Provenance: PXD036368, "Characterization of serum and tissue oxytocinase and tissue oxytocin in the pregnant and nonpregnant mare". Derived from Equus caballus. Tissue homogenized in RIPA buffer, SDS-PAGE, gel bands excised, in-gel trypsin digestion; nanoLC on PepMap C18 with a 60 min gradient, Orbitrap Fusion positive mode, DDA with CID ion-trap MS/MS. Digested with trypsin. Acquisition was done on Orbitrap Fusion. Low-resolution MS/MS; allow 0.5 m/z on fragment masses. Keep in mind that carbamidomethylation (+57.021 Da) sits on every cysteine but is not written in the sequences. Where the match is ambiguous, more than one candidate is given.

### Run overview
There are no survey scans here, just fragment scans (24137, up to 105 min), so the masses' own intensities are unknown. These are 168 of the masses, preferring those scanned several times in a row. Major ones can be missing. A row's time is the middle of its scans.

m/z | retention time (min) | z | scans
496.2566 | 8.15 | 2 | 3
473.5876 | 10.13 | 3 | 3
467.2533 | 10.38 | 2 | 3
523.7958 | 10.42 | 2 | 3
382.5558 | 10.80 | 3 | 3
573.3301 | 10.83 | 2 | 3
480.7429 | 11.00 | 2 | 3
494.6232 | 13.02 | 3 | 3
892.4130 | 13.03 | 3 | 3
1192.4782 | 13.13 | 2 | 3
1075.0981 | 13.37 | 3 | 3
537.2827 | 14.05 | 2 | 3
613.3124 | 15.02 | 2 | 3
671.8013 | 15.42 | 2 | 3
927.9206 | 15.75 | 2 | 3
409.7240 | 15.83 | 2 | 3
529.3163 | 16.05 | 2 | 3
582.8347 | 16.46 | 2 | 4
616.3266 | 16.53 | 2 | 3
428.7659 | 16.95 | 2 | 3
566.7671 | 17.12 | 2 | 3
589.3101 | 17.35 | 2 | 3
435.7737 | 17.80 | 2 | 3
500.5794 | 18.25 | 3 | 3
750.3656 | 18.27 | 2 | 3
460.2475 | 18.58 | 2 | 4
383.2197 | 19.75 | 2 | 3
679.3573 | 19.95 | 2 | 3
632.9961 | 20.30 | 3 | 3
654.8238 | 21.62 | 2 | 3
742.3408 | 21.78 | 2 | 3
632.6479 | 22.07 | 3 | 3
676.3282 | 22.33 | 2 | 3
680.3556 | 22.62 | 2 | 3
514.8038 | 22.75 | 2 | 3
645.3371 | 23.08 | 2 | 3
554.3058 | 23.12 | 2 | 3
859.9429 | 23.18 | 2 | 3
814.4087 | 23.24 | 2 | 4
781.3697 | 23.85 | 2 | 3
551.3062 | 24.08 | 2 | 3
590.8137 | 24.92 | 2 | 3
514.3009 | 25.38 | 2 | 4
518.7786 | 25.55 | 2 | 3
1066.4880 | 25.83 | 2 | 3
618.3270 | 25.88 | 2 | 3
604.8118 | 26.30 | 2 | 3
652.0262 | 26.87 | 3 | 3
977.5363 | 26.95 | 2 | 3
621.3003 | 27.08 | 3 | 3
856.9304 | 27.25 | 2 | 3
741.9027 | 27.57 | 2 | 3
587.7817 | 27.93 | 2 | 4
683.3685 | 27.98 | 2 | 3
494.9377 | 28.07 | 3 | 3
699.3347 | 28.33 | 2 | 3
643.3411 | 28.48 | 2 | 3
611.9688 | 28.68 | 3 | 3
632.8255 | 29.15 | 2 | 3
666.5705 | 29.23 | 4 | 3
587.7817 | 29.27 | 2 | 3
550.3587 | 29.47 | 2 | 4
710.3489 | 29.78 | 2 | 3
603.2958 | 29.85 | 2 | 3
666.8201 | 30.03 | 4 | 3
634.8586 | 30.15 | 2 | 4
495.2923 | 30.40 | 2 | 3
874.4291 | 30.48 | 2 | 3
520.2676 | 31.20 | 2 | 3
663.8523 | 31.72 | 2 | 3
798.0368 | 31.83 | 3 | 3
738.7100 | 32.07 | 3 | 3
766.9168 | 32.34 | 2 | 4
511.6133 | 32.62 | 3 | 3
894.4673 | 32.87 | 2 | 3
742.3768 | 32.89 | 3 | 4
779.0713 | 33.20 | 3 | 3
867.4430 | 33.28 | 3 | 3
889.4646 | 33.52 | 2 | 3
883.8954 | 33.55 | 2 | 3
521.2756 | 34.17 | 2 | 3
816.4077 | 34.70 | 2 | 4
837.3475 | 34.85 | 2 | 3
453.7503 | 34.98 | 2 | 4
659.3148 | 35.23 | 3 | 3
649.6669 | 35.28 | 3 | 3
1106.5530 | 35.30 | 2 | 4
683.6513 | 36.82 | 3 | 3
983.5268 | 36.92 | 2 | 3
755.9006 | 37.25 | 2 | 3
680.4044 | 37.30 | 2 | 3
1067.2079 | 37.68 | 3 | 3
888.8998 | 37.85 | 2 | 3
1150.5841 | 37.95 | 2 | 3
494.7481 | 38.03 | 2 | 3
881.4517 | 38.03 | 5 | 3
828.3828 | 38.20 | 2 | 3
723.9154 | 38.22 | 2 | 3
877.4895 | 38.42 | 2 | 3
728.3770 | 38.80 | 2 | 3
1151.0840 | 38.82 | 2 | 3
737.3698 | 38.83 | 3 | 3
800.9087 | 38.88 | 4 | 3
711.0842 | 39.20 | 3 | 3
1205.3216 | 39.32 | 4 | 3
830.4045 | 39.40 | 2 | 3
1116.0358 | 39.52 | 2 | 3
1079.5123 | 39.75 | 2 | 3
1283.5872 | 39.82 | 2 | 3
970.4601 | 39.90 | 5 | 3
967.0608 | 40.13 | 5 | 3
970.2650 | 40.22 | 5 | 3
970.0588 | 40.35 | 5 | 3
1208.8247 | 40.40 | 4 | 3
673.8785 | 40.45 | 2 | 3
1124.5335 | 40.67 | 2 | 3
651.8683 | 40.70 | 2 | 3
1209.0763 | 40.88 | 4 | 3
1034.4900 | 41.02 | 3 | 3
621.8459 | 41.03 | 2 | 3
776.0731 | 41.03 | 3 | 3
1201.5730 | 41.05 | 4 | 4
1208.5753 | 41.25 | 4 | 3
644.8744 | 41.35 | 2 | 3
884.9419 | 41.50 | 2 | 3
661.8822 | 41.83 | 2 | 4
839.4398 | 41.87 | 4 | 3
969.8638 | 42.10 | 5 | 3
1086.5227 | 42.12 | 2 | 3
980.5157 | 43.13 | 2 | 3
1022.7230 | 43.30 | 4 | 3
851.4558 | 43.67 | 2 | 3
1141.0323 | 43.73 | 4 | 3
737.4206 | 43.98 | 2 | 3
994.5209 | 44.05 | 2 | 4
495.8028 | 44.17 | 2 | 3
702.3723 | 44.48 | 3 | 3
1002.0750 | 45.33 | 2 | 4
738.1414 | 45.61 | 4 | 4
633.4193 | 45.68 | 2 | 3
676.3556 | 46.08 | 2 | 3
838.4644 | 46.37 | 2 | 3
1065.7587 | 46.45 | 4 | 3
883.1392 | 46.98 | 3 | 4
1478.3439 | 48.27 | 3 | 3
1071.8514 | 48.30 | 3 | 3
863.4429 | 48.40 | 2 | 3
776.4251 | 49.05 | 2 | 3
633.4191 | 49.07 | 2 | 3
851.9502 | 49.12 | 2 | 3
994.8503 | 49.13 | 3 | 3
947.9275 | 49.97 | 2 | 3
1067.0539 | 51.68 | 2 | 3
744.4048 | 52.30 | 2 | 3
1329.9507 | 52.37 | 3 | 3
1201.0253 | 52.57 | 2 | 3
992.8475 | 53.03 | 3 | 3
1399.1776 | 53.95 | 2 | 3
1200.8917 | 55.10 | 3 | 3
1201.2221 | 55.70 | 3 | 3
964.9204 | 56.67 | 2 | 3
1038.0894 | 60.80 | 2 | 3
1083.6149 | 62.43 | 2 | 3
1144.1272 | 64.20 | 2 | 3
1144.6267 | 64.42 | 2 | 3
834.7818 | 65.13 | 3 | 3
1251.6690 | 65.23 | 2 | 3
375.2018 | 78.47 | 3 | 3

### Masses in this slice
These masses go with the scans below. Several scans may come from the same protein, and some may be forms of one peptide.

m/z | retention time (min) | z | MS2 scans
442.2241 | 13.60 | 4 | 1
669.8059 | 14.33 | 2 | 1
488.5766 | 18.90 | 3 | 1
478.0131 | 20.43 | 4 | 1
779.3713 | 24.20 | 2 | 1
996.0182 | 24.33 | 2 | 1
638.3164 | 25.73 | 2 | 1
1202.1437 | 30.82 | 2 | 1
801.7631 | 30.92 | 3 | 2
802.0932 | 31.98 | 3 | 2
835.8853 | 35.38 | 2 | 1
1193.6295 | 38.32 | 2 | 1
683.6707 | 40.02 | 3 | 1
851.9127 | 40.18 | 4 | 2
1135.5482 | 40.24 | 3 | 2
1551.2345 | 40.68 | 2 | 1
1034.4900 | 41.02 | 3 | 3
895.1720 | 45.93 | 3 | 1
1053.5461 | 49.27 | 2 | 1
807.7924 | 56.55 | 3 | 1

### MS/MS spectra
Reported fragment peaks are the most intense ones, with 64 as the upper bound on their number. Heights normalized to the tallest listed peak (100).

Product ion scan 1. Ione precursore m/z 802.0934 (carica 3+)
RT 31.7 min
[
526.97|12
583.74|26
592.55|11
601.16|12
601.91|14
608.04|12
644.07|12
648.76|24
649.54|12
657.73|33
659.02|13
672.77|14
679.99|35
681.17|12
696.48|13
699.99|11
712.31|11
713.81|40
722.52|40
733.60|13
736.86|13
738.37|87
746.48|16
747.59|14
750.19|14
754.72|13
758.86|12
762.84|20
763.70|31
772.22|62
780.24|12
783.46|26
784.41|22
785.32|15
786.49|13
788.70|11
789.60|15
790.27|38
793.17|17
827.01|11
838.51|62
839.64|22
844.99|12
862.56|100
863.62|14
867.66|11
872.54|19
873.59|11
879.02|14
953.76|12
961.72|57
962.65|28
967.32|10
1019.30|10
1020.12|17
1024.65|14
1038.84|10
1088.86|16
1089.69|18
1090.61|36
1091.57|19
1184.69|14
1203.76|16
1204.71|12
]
Peak assignments:
862.56  y8
961.72  y9 +V
1090.61  y10 +E
1203.76  y11 +I
872.54  y16(2+)
789.60  b7
657.73  b12(2+)
722.52  b13(2+) +E
772.22  b14(2+) +V
863.62  y8+i
962.65  y9+i
1091.57  y10+i
1204.71  y11+i
Best hit: QVANM[+15.9949]TKPTTIIEVN[+0.9840]GDTITIK - highly likely, 85%
Source protein: Fatty acid binding protein 3 (FABP3, F6Q6W4)

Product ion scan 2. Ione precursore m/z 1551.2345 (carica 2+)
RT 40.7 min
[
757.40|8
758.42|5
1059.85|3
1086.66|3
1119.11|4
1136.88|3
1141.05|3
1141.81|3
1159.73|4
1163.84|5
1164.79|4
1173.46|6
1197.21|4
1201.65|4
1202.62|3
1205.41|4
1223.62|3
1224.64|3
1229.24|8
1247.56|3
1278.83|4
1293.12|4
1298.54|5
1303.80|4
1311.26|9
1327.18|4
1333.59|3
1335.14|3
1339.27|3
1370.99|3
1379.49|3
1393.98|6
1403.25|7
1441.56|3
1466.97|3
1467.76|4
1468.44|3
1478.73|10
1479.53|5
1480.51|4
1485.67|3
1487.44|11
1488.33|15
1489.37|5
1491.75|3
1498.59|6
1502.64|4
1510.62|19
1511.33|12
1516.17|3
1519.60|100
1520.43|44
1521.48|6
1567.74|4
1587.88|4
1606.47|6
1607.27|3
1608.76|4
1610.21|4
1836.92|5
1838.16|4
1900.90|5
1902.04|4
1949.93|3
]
Peak assignments:
1086.66  y9
1223.62  y10 +H
1567.74  y14
1900.90  y17 +GM[+15.9949]E
757.40  b7
1201.65  b11
758.42  b7+i
1202.62  b11+i
1224.64  y10+i
1902.04  y17+i
Best hit: APEALFQPSFLGM[+15.9949]ESSGIHETTFNSIM[+15.9949]K - highly likely, 90%
Source protein: a variant or close relative of Actin, cytoplasmic 1 (ACTB, P60708)

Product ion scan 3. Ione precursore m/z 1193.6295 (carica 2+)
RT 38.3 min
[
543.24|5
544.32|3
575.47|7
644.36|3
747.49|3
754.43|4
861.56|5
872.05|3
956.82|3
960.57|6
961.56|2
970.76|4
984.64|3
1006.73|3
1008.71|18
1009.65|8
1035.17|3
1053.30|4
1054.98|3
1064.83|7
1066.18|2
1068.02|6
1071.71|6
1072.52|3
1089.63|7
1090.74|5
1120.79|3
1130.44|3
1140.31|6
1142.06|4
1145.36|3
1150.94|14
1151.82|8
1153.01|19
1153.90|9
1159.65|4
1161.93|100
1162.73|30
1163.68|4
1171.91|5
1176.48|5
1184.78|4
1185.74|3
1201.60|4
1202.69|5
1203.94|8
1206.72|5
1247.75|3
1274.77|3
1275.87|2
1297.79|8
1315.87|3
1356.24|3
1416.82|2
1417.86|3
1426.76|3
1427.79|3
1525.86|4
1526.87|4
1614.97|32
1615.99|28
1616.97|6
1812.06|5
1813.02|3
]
Peak assignments:
575.47  y5
747.49  y7 +GD
861.56  y8 +N
960.57  y9 +V
1089.63  y10 +E
1202.69  y11 +I
1315.87  y12 +I
1416.82  y13 +T
1614.97  y15 +PT
872.05  y16(2+) +K
1053.30  y19(2+) +NM[+15.9949]T
543.24  b5
644.36  b6 +T
1426.76  b13
1525.86  b14 +V
1812.06  b17 +NGD
754.43  b7-H2O
961.56  y9+i
1090.74  y10+i
1417.86  y13+i
1427.79  b13+i
1526.87  b14+i
1615.99  y15+i
1813.02  b17+i
Best hit: [-17.0265]-QVANM[+15.9949]TKPTTIIEVNGDTITIK - almost certain, 99%
Source protein: Fatty acid binding protein 3 (FABP3, F6Q6W4)

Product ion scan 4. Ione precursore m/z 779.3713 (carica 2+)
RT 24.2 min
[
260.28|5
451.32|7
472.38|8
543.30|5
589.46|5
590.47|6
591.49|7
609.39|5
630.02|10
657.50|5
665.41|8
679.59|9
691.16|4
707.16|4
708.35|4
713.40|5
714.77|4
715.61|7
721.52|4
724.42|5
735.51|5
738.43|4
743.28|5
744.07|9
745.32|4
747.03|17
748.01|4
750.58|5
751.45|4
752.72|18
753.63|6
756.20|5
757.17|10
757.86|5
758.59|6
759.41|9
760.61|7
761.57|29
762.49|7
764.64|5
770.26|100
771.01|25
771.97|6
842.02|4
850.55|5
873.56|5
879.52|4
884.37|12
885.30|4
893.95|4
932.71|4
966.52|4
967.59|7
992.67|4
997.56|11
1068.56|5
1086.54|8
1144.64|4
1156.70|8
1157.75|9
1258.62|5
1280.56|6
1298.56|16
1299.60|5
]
Peak assignments:
260.28  y2 +IK
472.38  y4 +PD
609.39  y5 +H
724.42  y6 +D
884.37  y7 +C
997.56  y8 +I
1144.64  y9 +F
1258.62  y10 +N
630.02  y10(2+)
679.59  y11(2+) +V
1086.54  b9
1298.56  b11 +PD
543.30  b5-H2O
1068.56  b9-H2O
1280.56  b11-H2O
770.26  precursor-H2O(2+)
885.30  y7+i
1299.60  b11+i
Best hit: EAVNFICDHPDIK - almost certain, 99%
Source protein: Methylmalonate-semialdehyde/malonate-semialdehyde dehydrogenase [acylating], mitochondrial (ALDH6A1, A0A3Q2KSA1)

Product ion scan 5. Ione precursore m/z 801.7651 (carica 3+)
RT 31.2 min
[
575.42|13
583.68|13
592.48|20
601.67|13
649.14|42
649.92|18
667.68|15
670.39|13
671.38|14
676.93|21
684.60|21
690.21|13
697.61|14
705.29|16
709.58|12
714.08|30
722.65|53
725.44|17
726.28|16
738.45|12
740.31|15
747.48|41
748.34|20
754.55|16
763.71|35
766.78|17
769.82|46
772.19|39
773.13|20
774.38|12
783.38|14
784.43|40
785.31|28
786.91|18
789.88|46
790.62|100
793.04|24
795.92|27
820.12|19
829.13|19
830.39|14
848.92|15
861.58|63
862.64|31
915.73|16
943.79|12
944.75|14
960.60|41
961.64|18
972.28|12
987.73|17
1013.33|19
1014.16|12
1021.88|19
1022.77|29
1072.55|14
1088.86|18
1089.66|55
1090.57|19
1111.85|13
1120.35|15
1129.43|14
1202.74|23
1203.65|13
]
Against scan 3, this peptide measures about 17.03 Da heavier. The peaks in common include that scan's y5, y7, y8, y9, y10 and y11.
Peak assignments:
575.42  y5
747.48  y7 +GD
861.58  y8 +N
960.60  y9 +V
1089.66  y10 +E
1202.74  y11 +I
1088.86  y20(2+)
722.65  b13(2+)
772.19  b14(2+) +V
829.13  b15(2+) +N
601.67  b11(2+) or y11(2+)
1072.55  b20(2+) or y10-NH3
1129.43  b21(2+) or y21-H2O(2+)
748.34  y7+i
862.64  y8+i
961.64  y9+i
1090.57  y10+i
1203.65  y11+i
Best hit: QVANM[+15.9949]TKPTTIIEVNGDTITIK - almost certain, 99%
Source protein: Fatty acid binding protein 3 (FABP3, F6Q6W4)

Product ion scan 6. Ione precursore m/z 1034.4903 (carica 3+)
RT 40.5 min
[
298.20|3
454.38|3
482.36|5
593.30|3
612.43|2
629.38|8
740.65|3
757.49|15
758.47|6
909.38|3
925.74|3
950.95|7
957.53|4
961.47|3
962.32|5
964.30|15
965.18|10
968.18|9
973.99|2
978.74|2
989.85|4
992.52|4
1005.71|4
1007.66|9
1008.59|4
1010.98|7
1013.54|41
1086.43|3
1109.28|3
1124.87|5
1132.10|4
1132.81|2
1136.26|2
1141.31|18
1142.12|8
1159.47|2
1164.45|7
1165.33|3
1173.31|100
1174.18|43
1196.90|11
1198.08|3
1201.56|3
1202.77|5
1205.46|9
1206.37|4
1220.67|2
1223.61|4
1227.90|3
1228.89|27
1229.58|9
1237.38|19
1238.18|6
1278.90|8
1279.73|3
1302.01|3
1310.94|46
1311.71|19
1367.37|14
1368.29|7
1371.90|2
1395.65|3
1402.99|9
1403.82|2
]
Same neutral mass as scan 2, at another charge and at about the same time. Shared peaks include scan 2's b7, b11, y9 and y10.
Peak assignments:
957.53  y8
1086.43  y9 +E
1223.61  y10 +H
950.95  y17(2+)
1007.66  y18(2+) +L
1173.31  y21(2+) +PSF
1237.38  y22(2+) +Q
1310.94  y23(2+) +F
1367.37  y24(2+) +L
1402.99  y25(2+) +A
298.20  b3 +APE
482.36  b5 +AL
629.38  b6 +F
757.49  b7 +Q
1201.56  b11
1205.46  y10-H2O
1228.89  y22-NH3(2+)
758.47  b7+i
1206.37  y10-H2O+i
Best hit: APEALFQPSFLGM[+15.9949]ESSGIHETTFNSIM[+15.9949]K - highly likely, 90%
Source protein: a variant or close relative of Actin, cytoplasmic 1 (ACTB, P60708)

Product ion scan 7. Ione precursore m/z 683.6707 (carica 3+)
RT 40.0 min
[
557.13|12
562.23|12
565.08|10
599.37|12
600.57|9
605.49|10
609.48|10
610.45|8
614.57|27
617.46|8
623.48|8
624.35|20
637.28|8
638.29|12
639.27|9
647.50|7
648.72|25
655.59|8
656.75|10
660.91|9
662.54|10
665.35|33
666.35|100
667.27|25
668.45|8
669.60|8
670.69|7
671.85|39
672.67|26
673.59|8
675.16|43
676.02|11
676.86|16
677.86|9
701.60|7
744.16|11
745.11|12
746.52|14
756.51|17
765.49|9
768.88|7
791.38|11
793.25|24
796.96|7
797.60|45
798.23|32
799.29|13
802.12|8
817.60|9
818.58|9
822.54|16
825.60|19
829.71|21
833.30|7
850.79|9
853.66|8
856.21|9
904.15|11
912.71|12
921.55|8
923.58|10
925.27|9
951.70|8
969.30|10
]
Peak assignments:
675.16  y6
822.54  y7 +F
921.55  y8 +V
599.37  y10(2+) +LY
614.57  b11(2+)
745.11  b13(2+) +FN
923.58  b16(2+) +PIF
676.02  y6+i
Best hit: DKETGM[+15.9949]SSLYVFNPIFGK - almost certain, 99%
Source protein: ER membrane protein complex subunit 1 (EMC1, F6U072)

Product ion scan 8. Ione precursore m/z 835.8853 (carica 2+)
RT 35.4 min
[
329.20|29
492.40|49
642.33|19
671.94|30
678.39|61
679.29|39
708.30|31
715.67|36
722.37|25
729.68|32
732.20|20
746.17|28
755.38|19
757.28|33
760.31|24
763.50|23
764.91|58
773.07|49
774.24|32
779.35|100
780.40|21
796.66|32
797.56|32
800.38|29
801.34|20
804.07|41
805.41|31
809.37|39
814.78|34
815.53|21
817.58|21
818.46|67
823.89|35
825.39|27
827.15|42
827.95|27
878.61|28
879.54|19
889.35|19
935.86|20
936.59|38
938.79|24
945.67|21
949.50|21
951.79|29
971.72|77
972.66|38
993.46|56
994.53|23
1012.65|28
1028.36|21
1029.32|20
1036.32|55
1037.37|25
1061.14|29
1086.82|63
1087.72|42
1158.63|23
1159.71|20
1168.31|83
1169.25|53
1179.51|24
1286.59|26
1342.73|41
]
Peak assignments:
329.20  y3 +GPR
492.40  y4 +Y
678.39  y5 +W
825.39  y6 +F
1158.63  y9 +DM[+15.9949]A
1286.59  y10 +Q
708.30  y11(2+) +E
764.91  y12(2+) +L
800.38  y13(2+) +A
993.46  b9
1179.51  b10 +W
1342.73  b11 +Y
827.15  precursor-H2O(2+)
994.53  b9+i
1159.71  y9+i
Best hit: AALEQDM[+15.9949]AFWYGPR - almost certain, 99%
Source protein: Heme oxygenase 1 (HMOX1, A0A9L0R3K7)

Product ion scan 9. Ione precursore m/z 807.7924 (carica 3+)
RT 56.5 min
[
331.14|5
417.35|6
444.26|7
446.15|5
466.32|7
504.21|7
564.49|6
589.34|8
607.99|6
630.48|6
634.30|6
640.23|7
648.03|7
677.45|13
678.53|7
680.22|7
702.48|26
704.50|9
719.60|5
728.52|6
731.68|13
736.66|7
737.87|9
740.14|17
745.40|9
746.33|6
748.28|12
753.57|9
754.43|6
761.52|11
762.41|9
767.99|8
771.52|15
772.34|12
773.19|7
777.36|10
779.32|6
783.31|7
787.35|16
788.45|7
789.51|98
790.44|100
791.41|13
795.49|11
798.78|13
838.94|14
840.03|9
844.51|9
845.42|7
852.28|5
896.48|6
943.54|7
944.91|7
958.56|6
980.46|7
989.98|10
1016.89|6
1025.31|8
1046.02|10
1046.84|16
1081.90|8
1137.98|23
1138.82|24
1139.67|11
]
Peak assignments:
331.14  y3 +AIK
444.26  y4 +L
630.48  y6 +SV
745.40  y7 +D
844.51  y8 +V
943.54  y9 +V
466.32  b4
779.32  b7 +AEL
589.34  b11(2+)
704.50  b13(2+) +TE
740.14  b14(2+) +A
789.51  b15(2+) +V
838.94  b16(2+) +V
896.48  b17(2+) +D
989.98  b19(2+) +SV
1046.02  b20(2+) +L
1081.90  b21(2+) +A
1137.98  b22(2+) +I
761.52  b7-H2O
731.68  y21(3+) or b14-NH3(2+)
746.33  y7+i
Best hit: TKVHAELADVLTEAVVDSVLAIK - almost certain, 99%
Source protein: Chaperonin containing TCP1 subunit 6A (CCT6A, A0A5F5Q136)

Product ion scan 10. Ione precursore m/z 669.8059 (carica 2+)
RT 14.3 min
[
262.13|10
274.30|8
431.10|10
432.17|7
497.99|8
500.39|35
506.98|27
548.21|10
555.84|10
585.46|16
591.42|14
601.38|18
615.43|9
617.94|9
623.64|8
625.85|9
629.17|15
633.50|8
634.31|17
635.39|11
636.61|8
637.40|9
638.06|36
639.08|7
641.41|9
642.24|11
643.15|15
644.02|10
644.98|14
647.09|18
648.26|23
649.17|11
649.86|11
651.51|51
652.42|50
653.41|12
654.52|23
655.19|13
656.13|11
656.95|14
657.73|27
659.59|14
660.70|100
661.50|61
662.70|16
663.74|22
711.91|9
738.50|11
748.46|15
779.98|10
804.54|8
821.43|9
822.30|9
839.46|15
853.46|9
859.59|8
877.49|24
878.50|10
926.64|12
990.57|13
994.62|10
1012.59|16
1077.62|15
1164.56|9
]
Peak assignments:
274.30  y2 +VR
500.39  y4 +PE
601.38  y5 +T
748.46  y6 +M[+15.9949]
877.49  y7 +E
990.57  y8 +L
1077.62  y9 +S
262.13  b2 +M[+15.9949]N
591.42  b5 +SLE
738.50  b6 +M[+15.9949]
839.46  b7 +T
1164.56  b10 +PEV
821.43  b7-H2O
660.70  precursor-H2O(2+)
878.50  y7+i
Best hit: M[+15.9949]NSLEM[+15.9949]TPEVR - almost certain, 99%
Source protein: Heme oxygenase 1 (HMOX1, A0A9L0R3K7)

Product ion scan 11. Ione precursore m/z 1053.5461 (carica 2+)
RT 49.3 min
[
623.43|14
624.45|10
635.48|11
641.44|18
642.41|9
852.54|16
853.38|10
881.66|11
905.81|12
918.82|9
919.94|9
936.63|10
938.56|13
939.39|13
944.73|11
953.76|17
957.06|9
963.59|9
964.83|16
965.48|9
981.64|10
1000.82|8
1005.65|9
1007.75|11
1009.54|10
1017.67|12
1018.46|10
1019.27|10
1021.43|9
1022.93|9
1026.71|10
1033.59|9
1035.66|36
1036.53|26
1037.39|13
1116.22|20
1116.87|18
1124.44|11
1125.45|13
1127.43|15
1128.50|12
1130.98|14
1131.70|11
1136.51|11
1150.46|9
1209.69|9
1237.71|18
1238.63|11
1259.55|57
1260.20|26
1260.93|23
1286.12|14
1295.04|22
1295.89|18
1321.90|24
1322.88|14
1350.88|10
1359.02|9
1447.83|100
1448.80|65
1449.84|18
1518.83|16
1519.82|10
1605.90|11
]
Peak assignments:
635.48  y5
936.63  y8 +ETA
1237.71  y10 +WD
1350.88  y11 +I
1447.83  y12 +P
1518.83  y13 +A
1605.90  y14 +S
953.76  y17(2+) +AQT
1033.59  y9-H2O
641.44  b7-H2O
852.54  b9-NH3
853.38  b9-NH3+i
1238.63  y10+i
1448.80  y12+i
1519.82  y13+i
Best hit: TVAQTSAPIWDETASFLIR - highly likely, 90%
Source protein: Extended synaptotagmin-1 (ESYT1, A0A9L0S221)

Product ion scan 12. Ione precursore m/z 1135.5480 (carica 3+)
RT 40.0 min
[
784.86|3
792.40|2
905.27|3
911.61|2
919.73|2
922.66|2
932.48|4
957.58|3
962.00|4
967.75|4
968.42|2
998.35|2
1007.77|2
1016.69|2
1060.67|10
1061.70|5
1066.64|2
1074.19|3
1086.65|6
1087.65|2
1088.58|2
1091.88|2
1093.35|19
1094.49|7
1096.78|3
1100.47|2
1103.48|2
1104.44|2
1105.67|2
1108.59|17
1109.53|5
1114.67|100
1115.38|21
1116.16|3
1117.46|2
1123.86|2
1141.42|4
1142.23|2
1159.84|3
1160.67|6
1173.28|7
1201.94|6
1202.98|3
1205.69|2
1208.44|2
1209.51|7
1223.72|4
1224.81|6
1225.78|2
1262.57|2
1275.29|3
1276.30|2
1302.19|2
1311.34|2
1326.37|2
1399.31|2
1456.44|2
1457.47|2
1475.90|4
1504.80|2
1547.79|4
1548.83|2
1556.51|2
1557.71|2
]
Compared with scan 2, the neutral mass is about 303.17 Da heavier. Recurring here: that scan's y9 and y10. Shifted by that mass: scan 2's b7 to 1060.67 (b9 here).
Peak assignments:
957.58  y8
1086.65  y9 +E
1223.72  y10 +H
1007.77  y18(2+)
1173.28  y21(2+) +PSF
932.48  b8
1060.67  b9 +Q
919.73  b16(2+)
1224.81  b22(2+)
1275.29  b23(2+) +T
1456.44  b26(2+) +TFN
1556.51  b28(2+) +SI
1061.70  b9+i
1087.65  y9+i
Best hit: FRAPEALFQPSFLGM[+15.9949]ESSGIHETTFNSIM[+15.9949]K - highly likely, 90%
Source protein: a variant or close relative of Actin, cytoplasmic 1 (ACTB, P60708)

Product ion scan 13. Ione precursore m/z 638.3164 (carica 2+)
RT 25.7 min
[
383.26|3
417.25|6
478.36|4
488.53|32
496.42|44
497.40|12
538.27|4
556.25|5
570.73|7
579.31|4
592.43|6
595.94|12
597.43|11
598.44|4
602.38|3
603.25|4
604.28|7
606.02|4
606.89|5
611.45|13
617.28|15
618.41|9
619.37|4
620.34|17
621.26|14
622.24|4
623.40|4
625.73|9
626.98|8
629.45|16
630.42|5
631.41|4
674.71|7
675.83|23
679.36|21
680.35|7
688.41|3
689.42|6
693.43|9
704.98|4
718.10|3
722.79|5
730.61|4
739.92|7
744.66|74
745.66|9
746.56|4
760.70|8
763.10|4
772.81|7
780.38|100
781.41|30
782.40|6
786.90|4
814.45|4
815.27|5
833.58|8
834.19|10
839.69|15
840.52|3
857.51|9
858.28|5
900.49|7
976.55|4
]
Peak assignments:
679.36  y7
780.38  y8 +T
383.26  b4
496.42  b5 +I
597.43  b6 +T
478.36  b5-H2O
629.45  precursor-H2O(2+)
497.40  b5+i
598.44  b6+i
680.35  y7+i
781.41  y8+i
Best hit: ATPLITPGSASTC - highly likely, 85%
Source protein: FXYD domain-containing ion transport regulator (A0A5F5PKB2)

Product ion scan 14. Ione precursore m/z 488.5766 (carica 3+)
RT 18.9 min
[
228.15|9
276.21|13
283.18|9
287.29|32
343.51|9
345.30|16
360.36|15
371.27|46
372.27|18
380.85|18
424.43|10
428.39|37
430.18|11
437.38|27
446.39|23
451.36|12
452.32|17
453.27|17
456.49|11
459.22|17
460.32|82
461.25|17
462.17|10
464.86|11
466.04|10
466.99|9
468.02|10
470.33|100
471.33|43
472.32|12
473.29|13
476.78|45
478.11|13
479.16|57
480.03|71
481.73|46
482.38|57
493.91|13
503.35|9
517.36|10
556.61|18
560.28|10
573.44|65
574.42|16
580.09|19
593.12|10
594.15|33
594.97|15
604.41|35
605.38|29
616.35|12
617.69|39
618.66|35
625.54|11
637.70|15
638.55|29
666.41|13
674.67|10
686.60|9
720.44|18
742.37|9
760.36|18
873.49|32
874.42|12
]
Peak assignments:
345.30  y3 +VAR
460.32  y4 +D
573.44  y5 +I
287.29  y5(2+)
686.60  y6 +L
594.15  y10(2+)
446.39  b7(2+)
560.28  b9(2+) +ID
228.15  y2-H2O
461.25  y4+i
574.42  y5+i
Best hit: EM[+15.9949]DRETLIDVAR - more likely than not, 65%
Source protein: Chaperonin containing TCP1 subunit 6A (CCT6A, A0A5F5Q136), if the peptide is right

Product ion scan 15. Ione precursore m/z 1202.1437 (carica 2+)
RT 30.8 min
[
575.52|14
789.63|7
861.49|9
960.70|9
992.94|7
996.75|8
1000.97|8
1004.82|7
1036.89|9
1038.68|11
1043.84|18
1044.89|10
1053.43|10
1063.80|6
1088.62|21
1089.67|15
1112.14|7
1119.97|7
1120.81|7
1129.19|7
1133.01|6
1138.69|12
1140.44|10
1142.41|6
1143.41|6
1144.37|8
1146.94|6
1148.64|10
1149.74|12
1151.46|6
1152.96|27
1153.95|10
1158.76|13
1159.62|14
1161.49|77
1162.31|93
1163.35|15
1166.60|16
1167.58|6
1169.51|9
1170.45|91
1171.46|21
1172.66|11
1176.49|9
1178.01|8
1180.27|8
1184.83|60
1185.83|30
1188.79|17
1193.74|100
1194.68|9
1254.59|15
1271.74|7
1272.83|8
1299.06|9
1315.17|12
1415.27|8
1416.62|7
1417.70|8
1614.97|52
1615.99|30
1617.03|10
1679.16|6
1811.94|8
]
Same neutral mass as scan 5, in a different charge state and at about the same time. Shared peaks include that scan's y5, y8, y9 and y10.
Peak assignments:
575.52  y5
861.49  y8 +NGD
960.70  y9 +V
1089.67  y10 +E
1614.97  y15
1053.43  y19(2+)
789.63  b7
1088.62  b10 +PTT
1811.94  b17-NH3
1615.99  y15+i
Best hit: QVANM[+15.9949]TKPTTIIEVNGDTITIK - highly likely, 90%
Source protein: Fatty acid binding protein 3 (FABP3, F6Q6W4)

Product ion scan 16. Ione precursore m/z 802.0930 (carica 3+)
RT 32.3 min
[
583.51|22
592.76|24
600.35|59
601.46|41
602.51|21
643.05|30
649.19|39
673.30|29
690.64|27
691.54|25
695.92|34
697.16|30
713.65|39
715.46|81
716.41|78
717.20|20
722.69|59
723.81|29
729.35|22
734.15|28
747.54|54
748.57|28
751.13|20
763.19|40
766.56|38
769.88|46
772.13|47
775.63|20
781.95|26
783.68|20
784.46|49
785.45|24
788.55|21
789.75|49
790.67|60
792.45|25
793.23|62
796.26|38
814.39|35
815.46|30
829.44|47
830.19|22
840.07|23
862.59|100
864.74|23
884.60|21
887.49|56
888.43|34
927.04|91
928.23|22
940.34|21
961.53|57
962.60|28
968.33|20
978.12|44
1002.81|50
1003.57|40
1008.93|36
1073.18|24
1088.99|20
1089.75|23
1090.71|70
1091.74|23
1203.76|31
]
The same precursor as scan 1. Recurring here: scan 1's b13(2+), b14(2+), y8, y9, y10 and y11.
Peak assignments:
690.64  y6
747.54  y7 +G
862.59  y8 +N[+0.9840]
961.53  y9 +V
1090.71  y10 +E
1203.76  y11 +I
722.69  b13(2+)
772.13  b14(2+) +V
829.44  b15(2+) +N[+0.9840]
1073.18  b20(2+)
796.26  precursor-H2O(3+)
748.57  y7+i
962.60  y9+i
1091.74  y10+i
Best hit: QVANM[+15.9949]TKPTTIIEVN[+0.9840]GDTITIK - highly likely, 85%
Source protein: Fatty acid binding protein 3 (FABP3, F6Q6W4)

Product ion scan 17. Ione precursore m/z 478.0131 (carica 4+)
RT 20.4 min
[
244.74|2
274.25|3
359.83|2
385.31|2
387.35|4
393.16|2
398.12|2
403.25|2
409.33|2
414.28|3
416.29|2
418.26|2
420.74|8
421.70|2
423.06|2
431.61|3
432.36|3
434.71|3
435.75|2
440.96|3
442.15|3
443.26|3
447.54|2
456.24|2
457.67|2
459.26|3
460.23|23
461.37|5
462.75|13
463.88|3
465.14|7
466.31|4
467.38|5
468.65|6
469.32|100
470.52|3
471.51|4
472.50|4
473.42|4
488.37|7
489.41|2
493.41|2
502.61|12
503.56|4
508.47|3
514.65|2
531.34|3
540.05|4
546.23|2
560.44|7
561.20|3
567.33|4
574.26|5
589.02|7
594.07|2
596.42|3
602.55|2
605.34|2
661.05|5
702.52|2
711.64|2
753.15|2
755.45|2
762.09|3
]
Peak assignments:
274.25  y2 +VR
387.35  y3 +L
488.37  y4 +T
502.61  b13-H2O(3+) or b13-NH3(3+)
489.41  y4+i
Best hit: LVHVQKWN[+0.9840]GQETTLVR - more likely than not, 75% / LVHVQ[+0.9840]KWNGQETTLVR - less likely, 5% / LVHVQKWNGQ[+0.9840]ETTLVR - less likely, 5%
The site of the modification is ambiguous.
Source protein: Fatty acid binding protein 3 (FABP3, F6Q6W4)

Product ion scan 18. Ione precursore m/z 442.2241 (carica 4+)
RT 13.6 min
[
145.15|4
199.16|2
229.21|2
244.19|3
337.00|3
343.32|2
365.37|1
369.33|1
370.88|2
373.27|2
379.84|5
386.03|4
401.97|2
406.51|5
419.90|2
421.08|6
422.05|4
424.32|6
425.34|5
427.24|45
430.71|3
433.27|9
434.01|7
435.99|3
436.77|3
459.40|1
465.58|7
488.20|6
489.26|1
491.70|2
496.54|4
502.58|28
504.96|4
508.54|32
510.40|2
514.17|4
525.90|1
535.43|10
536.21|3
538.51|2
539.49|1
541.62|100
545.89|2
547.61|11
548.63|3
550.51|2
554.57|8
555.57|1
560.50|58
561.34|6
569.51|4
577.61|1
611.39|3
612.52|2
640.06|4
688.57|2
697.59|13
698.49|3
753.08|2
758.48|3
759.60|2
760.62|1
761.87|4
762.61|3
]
Peak assignments:
488.20  y4
508.54  y9(2+)
424.32  b7(2+)
547.61  b9(2+) +DM
611.39  b10(2+) +Q
640.06  b11(2+) +G
427.24  b11(3+)
489.26  y4+i
Best hit: KRQHLSPDMQGTDPR - less likely, 35%
Source protein: Inversin (INVS, A0A3Q2I1T6), if the peptide is right

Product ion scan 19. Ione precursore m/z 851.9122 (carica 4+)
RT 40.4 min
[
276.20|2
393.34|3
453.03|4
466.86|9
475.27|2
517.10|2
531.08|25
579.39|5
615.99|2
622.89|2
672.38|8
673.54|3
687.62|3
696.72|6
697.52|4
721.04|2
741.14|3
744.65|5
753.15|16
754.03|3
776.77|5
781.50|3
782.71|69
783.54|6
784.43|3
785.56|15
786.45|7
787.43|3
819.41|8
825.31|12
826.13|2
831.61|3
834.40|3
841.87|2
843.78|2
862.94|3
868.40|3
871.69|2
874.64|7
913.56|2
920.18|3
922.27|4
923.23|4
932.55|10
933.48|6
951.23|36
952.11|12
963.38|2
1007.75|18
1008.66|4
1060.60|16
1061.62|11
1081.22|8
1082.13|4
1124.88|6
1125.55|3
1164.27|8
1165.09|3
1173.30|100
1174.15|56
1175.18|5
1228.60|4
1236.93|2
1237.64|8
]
The same neutral mass as scan 12, in a different charge state and at about the same time. Shared peaks include that scan's b8, b9, y18(2+) and y21(2+).
Peak assignments:
951.23  y17(2+)
1007.75  y18(2+) +L
1081.22  y19(2+) +F
1173.30  y21(2+) +PS
782.71  y21(3+)
825.31  y22(3+) +Q
672.38  b6
785.56  b7 +L
932.55  b8 +F
466.86  b8(2+)
1060.60  b9 +Q
531.08  b9(2+)
753.15  b13(2+)
673.54  b6+i
786.45  b7+i
933.48  b8+i
1061.62  b9+i
Best hit: FRAPEALFQPSFLGM[+15.9949]ESSGIHETTFNSIM[+15.9949]K - highly likely, 90%
Source protein: a variant or close relative of Actin, cytoplasmic 1 (ACTB, P60708)

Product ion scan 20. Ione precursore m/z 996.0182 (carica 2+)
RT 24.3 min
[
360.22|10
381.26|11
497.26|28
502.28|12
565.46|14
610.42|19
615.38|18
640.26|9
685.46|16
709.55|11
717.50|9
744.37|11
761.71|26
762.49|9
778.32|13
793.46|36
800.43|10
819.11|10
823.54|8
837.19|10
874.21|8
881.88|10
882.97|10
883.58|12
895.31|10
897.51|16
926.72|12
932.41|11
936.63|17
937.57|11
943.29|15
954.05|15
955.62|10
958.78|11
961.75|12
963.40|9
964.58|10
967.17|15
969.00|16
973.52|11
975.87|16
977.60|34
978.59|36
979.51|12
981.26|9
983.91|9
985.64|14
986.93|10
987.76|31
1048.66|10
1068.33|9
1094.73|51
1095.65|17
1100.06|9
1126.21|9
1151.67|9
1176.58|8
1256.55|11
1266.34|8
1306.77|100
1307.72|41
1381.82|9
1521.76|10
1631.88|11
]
Peak assignments:
360.22  y3 +GQR
497.26  y4 +H
610.42  y5 +I
709.55  y6 +V
823.54  y7 +N
936.63  y8 +L
1094.73  y10 +GT
1306.77  y12 +PD
1521.76  y15 +SGA
761.71  y15(2+)
819.11  y16(2+) +D
685.46  b7
897.51  b9 +PD
1381.82  b14
1631.88  b16 +IH
1151.67  b12-NH3
937.57  y8+i
1095.65  y10+i
1307.72  y12+i
Best hit: LLQDSGAPDGTLNVIHGQR - almost certain, 99%
Source protein: Methylmalonate-semialdehyde/malonate-semialdehyde dehydrogenase [acylating], mitochondrial (ALDH6A1, A0A3Q2KSA1)

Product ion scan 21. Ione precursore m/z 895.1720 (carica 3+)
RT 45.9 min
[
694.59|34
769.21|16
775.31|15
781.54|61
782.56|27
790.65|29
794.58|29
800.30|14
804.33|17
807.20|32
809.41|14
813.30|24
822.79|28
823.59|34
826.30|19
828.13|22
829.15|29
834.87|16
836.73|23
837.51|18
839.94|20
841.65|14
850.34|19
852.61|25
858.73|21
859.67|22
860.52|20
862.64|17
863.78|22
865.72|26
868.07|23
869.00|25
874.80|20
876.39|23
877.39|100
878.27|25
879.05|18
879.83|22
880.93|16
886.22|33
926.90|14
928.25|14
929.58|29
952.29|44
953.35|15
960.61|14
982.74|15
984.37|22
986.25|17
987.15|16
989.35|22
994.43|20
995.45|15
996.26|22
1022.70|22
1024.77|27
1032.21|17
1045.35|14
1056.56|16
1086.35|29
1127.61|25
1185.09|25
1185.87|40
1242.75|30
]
Peak assignments:
694.59  y6
781.54  y7 +S
994.43  y19(2+)
1086.35  y21(2+) +PS
952.29  b19(2+)
782.56  y7+i
Best hit: AQDPTPSETPGGKLPLSILSPVPLLR - highly likely, 90%
Source protein: Heme oxygenase 1 (HMOX1, A0A9L0R3K7)

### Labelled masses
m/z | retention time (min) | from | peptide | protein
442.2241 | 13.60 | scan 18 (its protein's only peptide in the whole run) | KRQHLSPDMQGTDPR (only a guess) | INVS, if the peptide is right (rests on one peptide)
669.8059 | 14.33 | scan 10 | M[+15.9949]NSLEM[+15.9949]TPEVR | HMOX1
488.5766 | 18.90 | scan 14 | EM[+15.9949]DRETLIDVAR (uncertain) | CCT6A, if the peptide is right
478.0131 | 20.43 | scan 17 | LVHVQKWN[+0.9840]GQETTLVR (site uncertain) | FABP3
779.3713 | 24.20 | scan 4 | EAVNFICDHPDIK | ALDH6A1
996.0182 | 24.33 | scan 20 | LLQDSGAPDGTLNVIHGQR | ALDH6A1
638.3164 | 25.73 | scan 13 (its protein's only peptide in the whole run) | ATPLITPGSASTC | FXYD domain-containing ion transport regulator (A0A5F5PKB2) (rests on one peptide)
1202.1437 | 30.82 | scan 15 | QVANM[+15.9949]TKPTTIIEVNGDTITIK | FABP3
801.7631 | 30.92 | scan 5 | QVANM[+15.9949]TKPTTIIEVNGDTITIK | FABP3
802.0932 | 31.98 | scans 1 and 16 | QVANM[+15.9949]TKPTTIIEVN[+0.9840]GDTITIK | FABP3
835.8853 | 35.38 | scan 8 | AALEQDM[+15.9949]AFWYGPR | HMOX1
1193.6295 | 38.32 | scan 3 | [-17.0265]-QVANM[+15.9949]TKPTTIIEVNGDTITIK | FABP3
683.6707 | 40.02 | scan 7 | DKETGM[+15.9949]SSLYVFNPIFGK | EMC1
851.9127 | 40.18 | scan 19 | FRAPEALFQPSFLGM[+15.9949]ESSGIHETTFNSIM[+15.9949]K | a variant or close relative of ACTB
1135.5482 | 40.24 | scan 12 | FRAPEALFQPSFLGM[+15.9949]ESSGIHETTFNSIM[+15.9949]K | a variant or close relative of ACTB
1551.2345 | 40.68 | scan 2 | APEALFQPSFLGM[+15.9949]ESSGIHETTFNSIM[+15.9949]K | a variant or close relative of ACTB
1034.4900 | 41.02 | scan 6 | APEALFQPSFLGM[+15.9949]ESSGIHETTFNSIM[+15.9949]K | a variant or close relative of ACTB
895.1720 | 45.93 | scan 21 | AQDPTPSETPGGKLPLSILSPVPLLR | HMOX1
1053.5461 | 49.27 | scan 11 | TVAQTSAPIWDETASFLIR | ESYT1
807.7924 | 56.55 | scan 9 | TKVHAELADVLTEAVVDSVLAIK | CCT6A

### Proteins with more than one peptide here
- Scans 1, 3, 5, 15, 16 and 17: 2 peptides of Fatty acid binding protein 3 (FABP3, F6Q6W4). These scans cover residues 32-53 and 92-107 of its 192 residues.
- Scans 2, 6, 12 and 19: 2 peptides of Actin, cytoplasmic 1 (ACTB, P60708) or of its close relatives.
- Scans 4 and 20: 2 peptides of Methylmalonate-semialdehyde/malonate-semialdehyde dehydrogenase [acylating], mitochondrial (ALDH6A1, A0A3Q2KSA1). These scans cover residues 224-255 of its 535 residues.
- Scans 8, 10 and 21: 3 peptides of Heme oxygenase 1 (HMOX1, A0A9L0R3K7). These scans cover residues 289-302, 388-398 and 446-471 of its 490 residues.